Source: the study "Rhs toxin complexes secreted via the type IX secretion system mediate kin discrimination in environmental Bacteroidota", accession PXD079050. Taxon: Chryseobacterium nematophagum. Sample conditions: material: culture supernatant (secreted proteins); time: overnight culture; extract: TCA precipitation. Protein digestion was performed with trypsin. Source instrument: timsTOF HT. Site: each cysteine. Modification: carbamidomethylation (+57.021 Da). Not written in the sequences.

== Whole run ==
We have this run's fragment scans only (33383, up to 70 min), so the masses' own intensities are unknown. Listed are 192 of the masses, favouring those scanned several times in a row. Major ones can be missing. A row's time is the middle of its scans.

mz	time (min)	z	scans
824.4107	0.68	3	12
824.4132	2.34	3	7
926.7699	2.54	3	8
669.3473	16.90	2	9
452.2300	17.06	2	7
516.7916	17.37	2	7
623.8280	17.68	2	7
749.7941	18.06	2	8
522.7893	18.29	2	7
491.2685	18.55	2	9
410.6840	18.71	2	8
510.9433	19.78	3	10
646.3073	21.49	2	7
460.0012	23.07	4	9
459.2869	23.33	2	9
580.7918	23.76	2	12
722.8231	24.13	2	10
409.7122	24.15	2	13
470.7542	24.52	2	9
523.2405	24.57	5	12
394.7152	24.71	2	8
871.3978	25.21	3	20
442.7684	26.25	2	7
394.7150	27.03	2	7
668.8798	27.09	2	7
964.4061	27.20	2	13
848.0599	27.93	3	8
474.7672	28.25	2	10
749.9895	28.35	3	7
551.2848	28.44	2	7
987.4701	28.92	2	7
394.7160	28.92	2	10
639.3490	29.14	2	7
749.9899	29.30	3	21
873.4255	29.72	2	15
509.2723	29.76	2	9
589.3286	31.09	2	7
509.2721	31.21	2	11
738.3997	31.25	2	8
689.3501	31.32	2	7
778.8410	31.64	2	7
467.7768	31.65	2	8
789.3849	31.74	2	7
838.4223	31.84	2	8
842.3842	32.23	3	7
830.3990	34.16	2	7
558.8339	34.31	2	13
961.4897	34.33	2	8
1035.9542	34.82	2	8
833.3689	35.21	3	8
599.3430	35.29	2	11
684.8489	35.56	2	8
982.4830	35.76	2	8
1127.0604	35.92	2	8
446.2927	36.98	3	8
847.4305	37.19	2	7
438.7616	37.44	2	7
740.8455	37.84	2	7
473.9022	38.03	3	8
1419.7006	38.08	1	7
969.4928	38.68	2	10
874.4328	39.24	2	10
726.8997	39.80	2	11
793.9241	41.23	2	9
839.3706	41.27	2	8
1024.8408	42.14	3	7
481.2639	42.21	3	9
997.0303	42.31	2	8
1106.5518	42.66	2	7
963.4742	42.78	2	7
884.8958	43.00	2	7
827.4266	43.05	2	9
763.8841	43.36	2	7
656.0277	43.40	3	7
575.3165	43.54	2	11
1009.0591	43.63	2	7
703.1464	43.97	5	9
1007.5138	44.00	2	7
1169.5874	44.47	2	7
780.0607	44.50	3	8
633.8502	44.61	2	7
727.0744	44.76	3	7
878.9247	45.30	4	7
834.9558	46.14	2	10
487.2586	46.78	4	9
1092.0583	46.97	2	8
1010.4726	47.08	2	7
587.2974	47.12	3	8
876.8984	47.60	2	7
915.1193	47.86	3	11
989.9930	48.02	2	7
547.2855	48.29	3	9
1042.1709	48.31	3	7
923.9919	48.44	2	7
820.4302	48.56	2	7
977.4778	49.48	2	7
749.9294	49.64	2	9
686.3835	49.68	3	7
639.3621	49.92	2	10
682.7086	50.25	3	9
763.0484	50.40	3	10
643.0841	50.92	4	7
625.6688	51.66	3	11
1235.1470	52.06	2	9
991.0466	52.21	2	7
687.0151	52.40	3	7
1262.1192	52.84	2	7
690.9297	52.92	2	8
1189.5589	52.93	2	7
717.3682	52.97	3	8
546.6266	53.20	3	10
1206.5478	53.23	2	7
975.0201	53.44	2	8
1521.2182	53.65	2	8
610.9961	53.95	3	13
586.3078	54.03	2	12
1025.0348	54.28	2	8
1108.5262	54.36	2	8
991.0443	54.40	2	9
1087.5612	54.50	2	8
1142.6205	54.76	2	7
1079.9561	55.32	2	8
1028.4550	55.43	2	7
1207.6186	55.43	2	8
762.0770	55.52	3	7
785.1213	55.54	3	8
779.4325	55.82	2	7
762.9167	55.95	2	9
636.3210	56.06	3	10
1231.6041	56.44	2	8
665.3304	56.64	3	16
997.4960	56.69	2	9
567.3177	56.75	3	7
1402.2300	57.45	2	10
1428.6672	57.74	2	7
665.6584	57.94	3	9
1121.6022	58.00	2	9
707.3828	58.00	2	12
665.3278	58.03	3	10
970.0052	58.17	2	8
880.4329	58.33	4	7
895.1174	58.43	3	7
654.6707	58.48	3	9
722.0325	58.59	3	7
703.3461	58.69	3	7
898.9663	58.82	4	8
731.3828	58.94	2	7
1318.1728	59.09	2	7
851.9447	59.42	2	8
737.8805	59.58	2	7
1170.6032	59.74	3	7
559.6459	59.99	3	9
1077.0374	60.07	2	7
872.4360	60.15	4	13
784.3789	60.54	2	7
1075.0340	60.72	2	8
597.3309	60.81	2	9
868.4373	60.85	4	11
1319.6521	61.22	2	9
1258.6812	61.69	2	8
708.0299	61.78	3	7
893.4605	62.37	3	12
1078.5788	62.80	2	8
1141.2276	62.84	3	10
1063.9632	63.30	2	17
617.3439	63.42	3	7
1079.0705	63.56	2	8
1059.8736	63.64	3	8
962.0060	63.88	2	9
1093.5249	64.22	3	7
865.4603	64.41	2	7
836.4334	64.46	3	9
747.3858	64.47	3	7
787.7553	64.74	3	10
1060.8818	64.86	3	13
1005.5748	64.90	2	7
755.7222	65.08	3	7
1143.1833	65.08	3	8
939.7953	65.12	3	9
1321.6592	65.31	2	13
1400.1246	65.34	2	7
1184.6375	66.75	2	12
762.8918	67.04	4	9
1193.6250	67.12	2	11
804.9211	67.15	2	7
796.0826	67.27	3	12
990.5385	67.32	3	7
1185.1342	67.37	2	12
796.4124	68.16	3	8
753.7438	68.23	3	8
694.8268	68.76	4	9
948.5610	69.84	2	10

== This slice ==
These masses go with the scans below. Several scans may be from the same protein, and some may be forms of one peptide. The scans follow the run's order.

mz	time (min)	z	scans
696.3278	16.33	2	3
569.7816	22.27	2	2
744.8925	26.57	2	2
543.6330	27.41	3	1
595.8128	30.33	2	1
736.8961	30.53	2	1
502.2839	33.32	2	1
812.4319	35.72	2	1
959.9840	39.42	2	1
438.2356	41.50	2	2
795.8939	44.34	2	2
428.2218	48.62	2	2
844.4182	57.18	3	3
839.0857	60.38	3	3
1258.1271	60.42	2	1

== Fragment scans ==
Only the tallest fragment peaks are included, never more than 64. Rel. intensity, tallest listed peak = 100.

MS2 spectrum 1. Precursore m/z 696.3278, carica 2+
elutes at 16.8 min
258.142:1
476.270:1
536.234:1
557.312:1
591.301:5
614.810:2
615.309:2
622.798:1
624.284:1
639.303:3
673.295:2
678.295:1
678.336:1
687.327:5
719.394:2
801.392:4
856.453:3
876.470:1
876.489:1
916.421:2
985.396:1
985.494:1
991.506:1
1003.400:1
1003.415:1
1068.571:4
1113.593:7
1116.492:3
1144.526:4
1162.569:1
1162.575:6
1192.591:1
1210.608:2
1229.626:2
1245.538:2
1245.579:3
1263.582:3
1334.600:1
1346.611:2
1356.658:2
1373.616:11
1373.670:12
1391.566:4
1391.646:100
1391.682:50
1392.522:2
Fragment ions: 991.506: y8 | 1162.569: y10 | 639.303: y11 2+ | 1003.415: b9 | 1116.492: b10 | 1245.538: b11 | 258.142: y2-H2O | 985.396: b9-H2O | 1391.646: p
Best hit: NDGNDTRETIEK - 90%
Protein: Dipeptidyl carboxypeptidase (D1632_05040, A0A3M7LCQ5)

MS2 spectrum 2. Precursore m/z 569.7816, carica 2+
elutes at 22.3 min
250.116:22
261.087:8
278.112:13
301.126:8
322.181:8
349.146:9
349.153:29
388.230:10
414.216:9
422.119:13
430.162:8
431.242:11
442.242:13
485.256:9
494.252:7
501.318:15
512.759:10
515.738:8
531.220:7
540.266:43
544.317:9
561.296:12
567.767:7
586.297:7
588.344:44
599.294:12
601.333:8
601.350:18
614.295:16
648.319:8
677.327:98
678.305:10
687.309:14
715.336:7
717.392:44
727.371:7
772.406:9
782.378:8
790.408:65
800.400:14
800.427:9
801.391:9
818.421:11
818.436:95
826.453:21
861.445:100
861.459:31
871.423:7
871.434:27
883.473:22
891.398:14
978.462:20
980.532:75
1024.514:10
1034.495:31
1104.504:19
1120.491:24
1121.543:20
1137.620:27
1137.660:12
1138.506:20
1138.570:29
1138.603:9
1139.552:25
Fragment ions: 540.266: y4 | 677.327: y5 | 790.408: y6 | 861.445: y7 | 1024.514: y8 | 512.759: y8 2+ | 278.112: b2 | 349.153: b3 | 599.294: b5 | 891.398: b7 | 772.406: y6-H2O | 261.087: b2-NH3 | 250.116: a2 | 414.216: internal LHY | 531.220: internal HYET
Best hit: NYALHYETK - 50%; alternatively NYAIHYETK - 50%
These differ only by I and L, which have the same mass.
Protein: Dipeptidyl carboxypeptidase (D1632_05040, A0A3M7LCQ5)
Probably co-isolated: CCTESLVNR (2+), giving 388.230: y3 | 422.119: b3 | 501.318: y4 | 588.344: y5 | 717.392: y6 | 818.436: y7 | 978.462: y8

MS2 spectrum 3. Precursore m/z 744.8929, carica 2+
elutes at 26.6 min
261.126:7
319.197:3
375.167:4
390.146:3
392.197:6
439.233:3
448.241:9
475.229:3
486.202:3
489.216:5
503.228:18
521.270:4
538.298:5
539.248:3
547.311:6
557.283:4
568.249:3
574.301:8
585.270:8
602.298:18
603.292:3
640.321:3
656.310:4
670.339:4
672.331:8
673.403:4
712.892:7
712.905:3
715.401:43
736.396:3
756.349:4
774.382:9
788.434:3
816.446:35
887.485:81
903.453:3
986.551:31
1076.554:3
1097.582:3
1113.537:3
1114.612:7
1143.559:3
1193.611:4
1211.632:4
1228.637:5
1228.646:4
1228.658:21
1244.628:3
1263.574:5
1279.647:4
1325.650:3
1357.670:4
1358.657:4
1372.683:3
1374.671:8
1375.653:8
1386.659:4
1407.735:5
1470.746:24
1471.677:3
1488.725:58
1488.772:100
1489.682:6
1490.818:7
Fragment ions: 319.197: y3 | 448.241: y4 | 547.311: y5 | 715.401: y7 | 816.446: y8 | 887.485: y9 | 986.551: y10 | 1114.612: y11 | 1228.658: y12 | 261.126: b2 | 375.167: b3 | 503.228: b4 | 602.298: b5 | 774.382: b7 | 1097.582: y11-NH3 | 1211.632: y12-NH3 | 1357.670: y13-H2O | 1358.657: y13-NH3 | 439.233: b4-CH4SO | 486.202: b4-NH3 | 538.298: b5-CH4SO | 585.270: b5-NH3 | 656.310: b6-NH3 | 1325.650: b13-NH3 | 574.301: a5 | 712.892: p-CH4SO 2+ | 1488.772: p | 390.146: internal M(ox)NQ | 489.216: internal M(ox)NQV
Best hit: LM(ox)NQVATPAVETAK - 99%
Protein: Dipeptidyl carboxypeptidase (D1632_05040, A0A3M7LCQ5)

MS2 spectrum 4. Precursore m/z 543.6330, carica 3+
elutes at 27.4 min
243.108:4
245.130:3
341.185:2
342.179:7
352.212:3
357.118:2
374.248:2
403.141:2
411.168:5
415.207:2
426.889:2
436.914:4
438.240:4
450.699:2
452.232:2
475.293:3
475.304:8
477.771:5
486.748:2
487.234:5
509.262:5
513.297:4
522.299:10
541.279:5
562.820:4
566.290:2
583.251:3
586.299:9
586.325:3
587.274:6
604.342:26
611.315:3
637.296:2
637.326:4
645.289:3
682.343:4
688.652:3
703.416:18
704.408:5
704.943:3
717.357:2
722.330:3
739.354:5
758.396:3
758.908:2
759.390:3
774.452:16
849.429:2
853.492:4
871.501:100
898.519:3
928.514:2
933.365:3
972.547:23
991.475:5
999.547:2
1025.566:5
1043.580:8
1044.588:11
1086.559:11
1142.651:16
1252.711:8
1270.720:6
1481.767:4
Fragment ions: 374.248: y3 | 475.304: y4 | 604.342: y5 | 703.416: y6 | 352.212: y6 2+ | 774.452: y7 | 871.501: y8 | 972.547: y9 | 1043.580: y10 | 522.299: y10 2+ | 1142.651: y11 | 1270.720: y12 | 245.130: b2 | 487.234: b4 | 586.299: b5 | 758.396: b7 | 586.325: y5-H2O | 853.492: y8-H2O | 477.771: y9-H2O 2+ | 1025.566: y10-H2O | 513.297: y10-H2O 2+ | 562.820: y11-H2O 2+ | 1252.711: y12-H2O | 243.108: internal NQ | 341.185: internal ATPA | 342.179: internal NQV
Best hit: LMNQVATPAVETAKR - 99%
Protein: Dipeptidyl carboxypeptidase (D1632_05040, A0A3M7LCQ5)

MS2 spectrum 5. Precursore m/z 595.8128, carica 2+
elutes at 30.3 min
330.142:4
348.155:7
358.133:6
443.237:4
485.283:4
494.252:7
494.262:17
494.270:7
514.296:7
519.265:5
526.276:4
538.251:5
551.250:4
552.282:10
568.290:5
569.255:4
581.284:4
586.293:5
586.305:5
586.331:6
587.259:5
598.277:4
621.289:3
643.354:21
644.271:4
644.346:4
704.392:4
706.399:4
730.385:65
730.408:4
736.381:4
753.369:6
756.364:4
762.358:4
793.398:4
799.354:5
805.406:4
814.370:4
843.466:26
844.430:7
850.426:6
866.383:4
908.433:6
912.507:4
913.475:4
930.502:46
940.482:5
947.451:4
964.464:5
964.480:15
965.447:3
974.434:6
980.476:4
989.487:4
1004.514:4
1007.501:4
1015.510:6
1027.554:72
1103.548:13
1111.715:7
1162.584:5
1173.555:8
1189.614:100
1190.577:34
Fragment ions: 485.283: y4 | 586.331: y5 | 643.354: y6 | 730.385: y7 | 843.466: y8 | 930.502: y9 | 1027.554: y10 | 348.155: b3 | 913.475: y9-NH3 | 330.142: b3-H2O
Best hit: YPSLSGTNVPR - 99%
Protein: Dipeptidyl carboxypeptidase (D1632_05040, A0A3M7LCQ5)

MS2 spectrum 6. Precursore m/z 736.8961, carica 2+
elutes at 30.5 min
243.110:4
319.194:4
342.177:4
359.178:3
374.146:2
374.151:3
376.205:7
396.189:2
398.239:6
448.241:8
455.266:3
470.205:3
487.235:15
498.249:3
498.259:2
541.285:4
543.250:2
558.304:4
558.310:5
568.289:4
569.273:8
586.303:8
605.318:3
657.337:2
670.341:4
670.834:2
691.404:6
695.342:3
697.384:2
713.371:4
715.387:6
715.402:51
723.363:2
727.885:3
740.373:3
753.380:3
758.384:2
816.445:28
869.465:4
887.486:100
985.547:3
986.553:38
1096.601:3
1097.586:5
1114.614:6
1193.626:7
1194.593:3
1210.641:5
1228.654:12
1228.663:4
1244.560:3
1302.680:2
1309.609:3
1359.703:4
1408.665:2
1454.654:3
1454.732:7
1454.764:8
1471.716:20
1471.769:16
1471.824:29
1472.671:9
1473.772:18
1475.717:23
Compared with scan 3, this peptide measures about 15.99 Da lighter. The peaks in common include scan 3's y3, y4, y7, y8, y9, y10, y11 and y12. Moved by the same mass: that scan's b3 to 359.178, b4 to 487.235, b5 to 586.303, b7 to 758.384.
Fragment ions: 319.194: y3 | 448.241: y4 | 715.402: y7 | 816.445: y8 | 887.486: y9 | 986.553: y10 | 1114.614: y11 | 1228.654: y12 | 1359.703: y13 | 359.178: b3 | 487.235: b4 | 586.303: b5 | 657.337: b6 | 758.384: b7 | 697.384: y7-H2O | 869.465: y9-H2O | 1096.601: y11-H2O | 1097.586: y11-NH3 | 1210.641: y12-H2O | 470.205: b4-NH3 | 568.289: b5-H2O | 569.273: b5-NH3 | 740.373: b7-H2O | 558.310: a5 | 727.885: p-H2O 2+ | 243.110: internal NQ | 342.177: internal NQV | 374.151: internal MNQ | 498.259: internal PAVET
Best hit: LMNQVATPAVETAK - 99%
Protein: Dipeptidyl carboxypeptidase (D1632_05040, A0A3M7LCQ5)

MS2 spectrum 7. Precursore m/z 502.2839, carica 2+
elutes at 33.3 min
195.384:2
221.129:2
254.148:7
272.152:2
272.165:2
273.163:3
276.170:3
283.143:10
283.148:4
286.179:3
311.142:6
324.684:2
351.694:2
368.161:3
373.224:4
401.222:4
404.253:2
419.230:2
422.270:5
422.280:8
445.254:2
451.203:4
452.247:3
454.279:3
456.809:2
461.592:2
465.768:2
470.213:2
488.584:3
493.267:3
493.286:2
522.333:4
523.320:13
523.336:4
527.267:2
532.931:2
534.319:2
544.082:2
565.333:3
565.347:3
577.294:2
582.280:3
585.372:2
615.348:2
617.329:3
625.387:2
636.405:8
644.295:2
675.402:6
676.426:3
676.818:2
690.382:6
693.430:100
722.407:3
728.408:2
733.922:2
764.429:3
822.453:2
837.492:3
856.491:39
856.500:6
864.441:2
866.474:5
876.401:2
Fragment ions: 422.280: y3 | 523.320: y4 | 636.405: y5 | 693.430: y6 | 856.491: y7 | 311.142: b2 | 368.161: b3 | 283.143: a2 | 493.286: p-H2O 2+ | 276.170: internal FK | 419.230: internal GLTF
Best hit: FYGLTFKK - 99%
Protein: Dipeptidyl carboxypeptidase (D1632_05040, A0A3M7LCQ5)

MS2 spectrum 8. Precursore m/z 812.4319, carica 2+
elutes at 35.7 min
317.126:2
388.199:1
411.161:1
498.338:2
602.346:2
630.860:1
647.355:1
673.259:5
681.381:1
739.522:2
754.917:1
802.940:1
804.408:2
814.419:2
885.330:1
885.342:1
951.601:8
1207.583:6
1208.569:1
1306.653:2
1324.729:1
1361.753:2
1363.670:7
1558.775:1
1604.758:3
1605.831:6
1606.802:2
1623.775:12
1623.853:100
Fragment ions: 498.338: y4 | 739.522: y6 | 951.601: y8 | 602.346: y10 2+ | 630.860: y11 2+ | 1361.753: y12 | 681.381: y12 2+ | 754.917: y13 2+ | 673.259: b6 | 885.342: b8 | 1623.853: p
Best hit: DFTGHDPDIKPLLR - 90%
Protein: Dipeptidyl carboxypeptidase (D1632_05040, A0A3M7LCQ5)

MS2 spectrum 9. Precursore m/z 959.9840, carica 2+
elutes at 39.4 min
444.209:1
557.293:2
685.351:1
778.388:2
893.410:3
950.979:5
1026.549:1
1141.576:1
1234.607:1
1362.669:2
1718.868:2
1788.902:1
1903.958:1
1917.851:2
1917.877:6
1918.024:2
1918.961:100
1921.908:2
Fragment ions: 778.388: y7 | 893.410: y8 | 1234.607: y11 | 1362.669: y12 | 1718.868: y15 | 444.209: b4 | 557.293: b5 | 685.351: b6 | 1026.549: b9 | 1141.576: b10 | 950.979: p-H2O 2+ | 1918.961: p
Best hit: EAKDIQDLIDQQNGGFK - 90%
Protein: Dipeptidyl carboxypeptidase (D1632_05040, A0A3M7LCQ5)

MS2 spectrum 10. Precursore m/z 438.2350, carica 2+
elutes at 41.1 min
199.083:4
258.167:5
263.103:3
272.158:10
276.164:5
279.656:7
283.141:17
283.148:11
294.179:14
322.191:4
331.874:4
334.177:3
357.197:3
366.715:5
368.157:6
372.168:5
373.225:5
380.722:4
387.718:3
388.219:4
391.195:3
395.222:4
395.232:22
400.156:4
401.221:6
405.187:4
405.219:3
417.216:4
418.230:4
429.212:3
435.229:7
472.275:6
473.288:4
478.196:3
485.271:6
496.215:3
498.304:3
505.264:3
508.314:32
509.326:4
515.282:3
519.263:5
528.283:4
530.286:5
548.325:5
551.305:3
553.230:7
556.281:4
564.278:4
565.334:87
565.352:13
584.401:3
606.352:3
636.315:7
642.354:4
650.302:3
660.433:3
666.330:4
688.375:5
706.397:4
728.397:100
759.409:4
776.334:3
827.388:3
Against scan 7, this peptide measures about 128.10 Da lighter. Shared peaks include scan 7's b3. Shifted by that mass: that scan's y3 to 294.179 (y2 here), y4 to 395.232 (y3 here), y5 to 508.314 (y4 here), y6 to 565.334 (y5 here), y7 to 728.397 (y6 here).
Fragment ions: 294.179: y2 | 395.232: y3 | 508.314: y4 | 565.334: y5 | 728.397: y6 | 368.157: b3 | 564.278: b5-H2O | 283.141: a2 | 272.158: internal GLT | 334.177: internal YGL
Best hit: FYGLTFK - 99%
Protein: Dipeptidyl carboxypeptidase (D1632_05040, A0A3M7LCQ5)

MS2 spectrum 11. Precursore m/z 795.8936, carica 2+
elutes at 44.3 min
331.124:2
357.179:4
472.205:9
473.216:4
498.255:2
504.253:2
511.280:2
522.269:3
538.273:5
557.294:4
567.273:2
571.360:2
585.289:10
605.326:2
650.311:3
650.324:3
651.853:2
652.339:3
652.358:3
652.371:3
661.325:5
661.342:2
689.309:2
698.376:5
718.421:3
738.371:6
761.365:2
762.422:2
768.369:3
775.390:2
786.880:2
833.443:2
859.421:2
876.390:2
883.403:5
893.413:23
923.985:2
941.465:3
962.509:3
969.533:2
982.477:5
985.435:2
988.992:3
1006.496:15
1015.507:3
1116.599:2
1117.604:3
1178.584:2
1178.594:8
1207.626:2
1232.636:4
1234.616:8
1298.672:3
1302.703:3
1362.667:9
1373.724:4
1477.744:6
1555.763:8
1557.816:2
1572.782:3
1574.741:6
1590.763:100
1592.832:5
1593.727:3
Against scan 9, this peptide measures about 328.18 Da lighter. Shared peaks include that scan's y8, y11 and y12. Shifted by that mass: that scan's b6 to 357.179 (b3 here), b9 to 698.376 (b6 here).
Fragment ions: 522.269: y5 | 650.324: y6 | 893.413: y8 | 1006.496: y9 | 1234.616: y11 | 1362.667: y12 | 738.371: y13 2+ | 357.179: b3 | 472.205: b4 | 585.289: b5 | 698.376: b6 | 941.465: b8 | 761.365: y7-NH3 | 876.390: y8-NH3 | 567.273: b5-H2O | 557.294: a5 | 786.880: p-H2O 2+
Best hit: DIQDLIDQQNGGFK - 99%
Protein: Dipeptidyl carboxypeptidase (D1632_05040, A0A3M7LCQ5)

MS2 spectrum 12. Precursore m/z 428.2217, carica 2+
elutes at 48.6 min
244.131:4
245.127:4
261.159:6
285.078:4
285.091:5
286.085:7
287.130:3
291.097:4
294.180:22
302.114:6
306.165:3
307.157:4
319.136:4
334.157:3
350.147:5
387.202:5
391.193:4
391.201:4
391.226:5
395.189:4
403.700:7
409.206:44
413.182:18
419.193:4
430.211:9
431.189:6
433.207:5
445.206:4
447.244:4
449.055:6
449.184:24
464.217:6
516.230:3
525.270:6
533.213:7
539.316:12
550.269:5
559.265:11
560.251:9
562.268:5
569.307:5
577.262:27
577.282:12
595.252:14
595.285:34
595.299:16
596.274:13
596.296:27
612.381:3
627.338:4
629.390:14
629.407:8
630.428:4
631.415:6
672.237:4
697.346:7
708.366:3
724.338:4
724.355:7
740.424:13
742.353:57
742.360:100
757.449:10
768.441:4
Fragment ions: none made
Best hit: no confident match

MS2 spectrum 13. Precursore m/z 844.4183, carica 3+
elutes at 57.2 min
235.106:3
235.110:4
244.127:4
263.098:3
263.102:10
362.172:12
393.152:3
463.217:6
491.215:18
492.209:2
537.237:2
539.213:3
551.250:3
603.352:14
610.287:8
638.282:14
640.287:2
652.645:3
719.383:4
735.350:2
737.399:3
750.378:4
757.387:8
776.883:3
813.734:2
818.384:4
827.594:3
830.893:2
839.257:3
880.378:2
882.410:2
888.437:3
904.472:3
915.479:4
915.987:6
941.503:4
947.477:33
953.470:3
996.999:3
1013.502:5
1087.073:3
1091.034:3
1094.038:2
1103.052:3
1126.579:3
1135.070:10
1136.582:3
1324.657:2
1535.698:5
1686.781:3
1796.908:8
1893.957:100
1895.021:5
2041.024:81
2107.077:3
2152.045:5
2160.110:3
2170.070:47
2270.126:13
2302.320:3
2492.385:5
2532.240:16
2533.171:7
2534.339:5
Fragment ions: 603.352: y5 | 1796.908: y15 | 1893.957: y16 | 947.477: y16 2+ | 2041.024: y17 | 2170.070: y18 | 1135.070: y19 2+ | 263.102: b2 | 362.172: b3 | 491.215: b4 | 638.282: b5 | 915.479: y16-CH4SO 2+ | 2152.045: y18-H2O | 235.106: a2 | 463.217: a4 | 610.287: a5 | 915.987: y16-CH4SO 2+ isotope
Best hit: DFVEFPSQINEHWALDPM(ox)VLK - 90%
Protein: Dipeptidyl carboxypeptidase (D1632_05040, A0A3M7LCQ5)

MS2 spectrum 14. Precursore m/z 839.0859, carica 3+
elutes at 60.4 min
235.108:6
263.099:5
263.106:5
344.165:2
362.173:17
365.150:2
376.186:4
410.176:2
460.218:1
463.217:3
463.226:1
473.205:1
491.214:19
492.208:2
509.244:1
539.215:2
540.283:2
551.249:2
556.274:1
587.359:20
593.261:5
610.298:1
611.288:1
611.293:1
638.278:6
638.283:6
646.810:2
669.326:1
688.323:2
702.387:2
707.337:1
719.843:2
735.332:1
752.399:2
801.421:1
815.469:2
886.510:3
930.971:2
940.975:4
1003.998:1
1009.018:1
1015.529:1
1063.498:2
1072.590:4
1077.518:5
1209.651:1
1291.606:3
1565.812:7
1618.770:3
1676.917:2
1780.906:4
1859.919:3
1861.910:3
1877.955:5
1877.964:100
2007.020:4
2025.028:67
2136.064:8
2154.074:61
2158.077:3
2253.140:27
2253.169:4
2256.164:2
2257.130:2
Relative to scan 13, the neutral mass is about 16.00 Da lighter. Recurring here: scan 13's b2, b3, b4 and b5. Shifted by that mass: that scan's y5 to 587.359, y15 to 1780.906, y16 to 1877.955, y17 to 2025.028, y18 to 2154.074.
Fragment ions: 587.359: y5 | 702.387: y6 | 815.469: y7 | 886.510: y8 | 1072.590: y9 | 1209.651: y10 | 1565.812: y13 | 1780.906: y15 | 1877.955: y16 | 2025.028: y17 | 2154.074: y18 | 2253.140: y19 | 263.106: b2 | 362.173: b3 | 491.214: b4 | 638.283: b5 | 735.332: b6 | 1063.498: b9 | 930.971: y16-NH3 2+ | 2007.020: y17-H2O | 1003.998: y17-H2O 2+ | 2136.064: y18-H2O | 344.165: b3-H2O | 473.205: b4-H2O | 235.108: a2 | 463.217: a4 | 707.337: a6 | 376.186: internal FVE | 460.218: internal FPSQ
Best hit: DFVEFPSQINEHWALDPMVLK - 99%
Protein: Dipeptidyl carboxypeptidase (D1632_05040, A0A3M7LCQ5)

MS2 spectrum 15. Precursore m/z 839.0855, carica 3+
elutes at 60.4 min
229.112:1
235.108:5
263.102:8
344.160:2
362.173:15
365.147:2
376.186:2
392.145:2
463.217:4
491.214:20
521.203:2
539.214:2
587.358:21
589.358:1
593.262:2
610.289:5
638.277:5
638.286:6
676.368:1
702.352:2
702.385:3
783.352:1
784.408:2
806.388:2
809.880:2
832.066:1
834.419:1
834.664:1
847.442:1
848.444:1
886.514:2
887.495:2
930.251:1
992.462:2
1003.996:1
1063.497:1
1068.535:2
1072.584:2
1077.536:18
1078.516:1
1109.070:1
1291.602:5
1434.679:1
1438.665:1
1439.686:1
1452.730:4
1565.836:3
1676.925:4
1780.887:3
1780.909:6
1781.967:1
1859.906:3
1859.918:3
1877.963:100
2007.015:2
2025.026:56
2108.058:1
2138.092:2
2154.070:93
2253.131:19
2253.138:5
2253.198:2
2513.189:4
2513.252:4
The same precursor as scan 14 and at about the same time. Shared peaks include scan 14's y6, y8, y9, y15, y16, y17, y18 and y19.
Fragment ions: 587.358: y5 | 702.385: y6 | 886.514: y8 | 1072.584: y9 | 1452.730: y12 | 847.442: y14 2+ | 1780.909: y15 | 1877.963: y16 | 2025.026: y17 | 2154.070: y18 | 1077.536: y18 2+ | 2253.138: y19 | 263.102: b2 | 362.173: b3 | 491.214: b4 | 638.286: b5 | 1063.497: b9 | 2007.015: y17-H2O | 1068.535: y18-H2O 2+ | 344.160: b3-H2O | 235.108: a2 | 463.217: a4 | 610.289: a5 | 376.186: internal FVE
Best hit: DFVEFPSQINEHWALDPMVLK - 99%
Protein: Dipeptidyl carboxypeptidase (D1632_05040, A0A3M7LCQ5)

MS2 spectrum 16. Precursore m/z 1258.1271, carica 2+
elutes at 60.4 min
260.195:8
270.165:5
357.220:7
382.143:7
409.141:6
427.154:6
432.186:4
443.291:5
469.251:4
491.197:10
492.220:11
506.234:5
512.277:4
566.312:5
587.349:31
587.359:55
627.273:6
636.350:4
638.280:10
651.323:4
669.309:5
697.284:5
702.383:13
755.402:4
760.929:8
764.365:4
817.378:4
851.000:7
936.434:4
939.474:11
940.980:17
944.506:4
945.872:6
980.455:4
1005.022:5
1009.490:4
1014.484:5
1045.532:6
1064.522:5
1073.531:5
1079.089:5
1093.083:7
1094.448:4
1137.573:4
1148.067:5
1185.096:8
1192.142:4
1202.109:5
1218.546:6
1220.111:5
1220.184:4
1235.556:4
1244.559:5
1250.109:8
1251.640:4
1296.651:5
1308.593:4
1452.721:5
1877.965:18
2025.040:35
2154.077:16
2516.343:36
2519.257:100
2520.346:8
Same neutral mass as scan 14, in a different charge state and at about the same time. The peaks in common include scan 14's b5, y5, y6, y16, y17 and y18.
Fragment ions: 260.195: y2 | 587.359: y5 | 702.383: y6 | 1452.721: y12 | 1877.965: y16 | 939.474: y16 2+ | 2025.040: y17 | 2154.077: y18 | 638.280: b5
Best hit: DFVEFPSQINEHWALDPMVLK - 90%
Protein: Dipeptidyl carboxypeptidase (D1632_05040, A0A3M7LCQ5)

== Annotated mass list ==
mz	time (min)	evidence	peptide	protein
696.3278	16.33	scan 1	NDGNDTRETIEK	Dipeptidyl carboxypeptidase (A0A3M7LCQ5)
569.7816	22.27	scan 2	NYALHYETK (I or L uncertain)	Dipeptidyl carboxypeptidase (A0A3M7LCQ5)
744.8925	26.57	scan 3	LM(ox)NQVATPAVETAK	Dipeptidyl carboxypeptidase (A0A3M7LCQ5)
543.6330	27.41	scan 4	LMNQVATPAVETAKR	Dipeptidyl carboxypeptidase (A0A3M7LCQ5)
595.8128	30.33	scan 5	YPSLSGTNVPR	Dipeptidyl carboxypeptidase (A0A3M7LCQ5)
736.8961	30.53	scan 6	LMNQVATPAVETAK	Dipeptidyl carboxypeptidase (A0A3M7LCQ5)
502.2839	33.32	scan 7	FYGLTFKK	Dipeptidyl carboxypeptidase (A0A3M7LCQ5)
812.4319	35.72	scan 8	DFTGHDPDIKPLLR	Dipeptidyl carboxypeptidase (A0A3M7LCQ5)
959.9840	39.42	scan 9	EAKDIQDLIDQQNGGFK	Dipeptidyl carboxypeptidase (A0A3M7LCQ5)
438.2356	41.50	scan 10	FYGLTFK	Dipeptidyl carboxypeptidase (A0A3M7LCQ5)
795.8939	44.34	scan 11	DIQDLIDQQNGGFK	Dipeptidyl carboxypeptidase (A0A3M7LCQ5)
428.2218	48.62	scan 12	unknown	-
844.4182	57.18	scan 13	DFVEFPSQINEHWALDPM(ox)VLK	Dipeptidyl carboxypeptidase (A0A3M7LCQ5)
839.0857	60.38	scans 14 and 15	DFVEFPSQINEHWALDPMVLK	Dipeptidyl carboxypeptidase (A0A3M7LCQ5)
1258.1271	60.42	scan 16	DFVEFPSQINEHWALDPMVLK	Dipeptidyl carboxypeptidase (A0A3M7LCQ5)

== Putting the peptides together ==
- Scans 1, 2, 3, 4, 5, 6, 7, 8, 9, 10, 11, 13, 14, 15 and 16: 11 peptides of Dipeptidyl carboxypeptidase (D1632_05040, A0A3M7LCQ5). These scans cover residues 284-295, 331-362, 408-415, 516-556 and 693-706 of its 712 residues.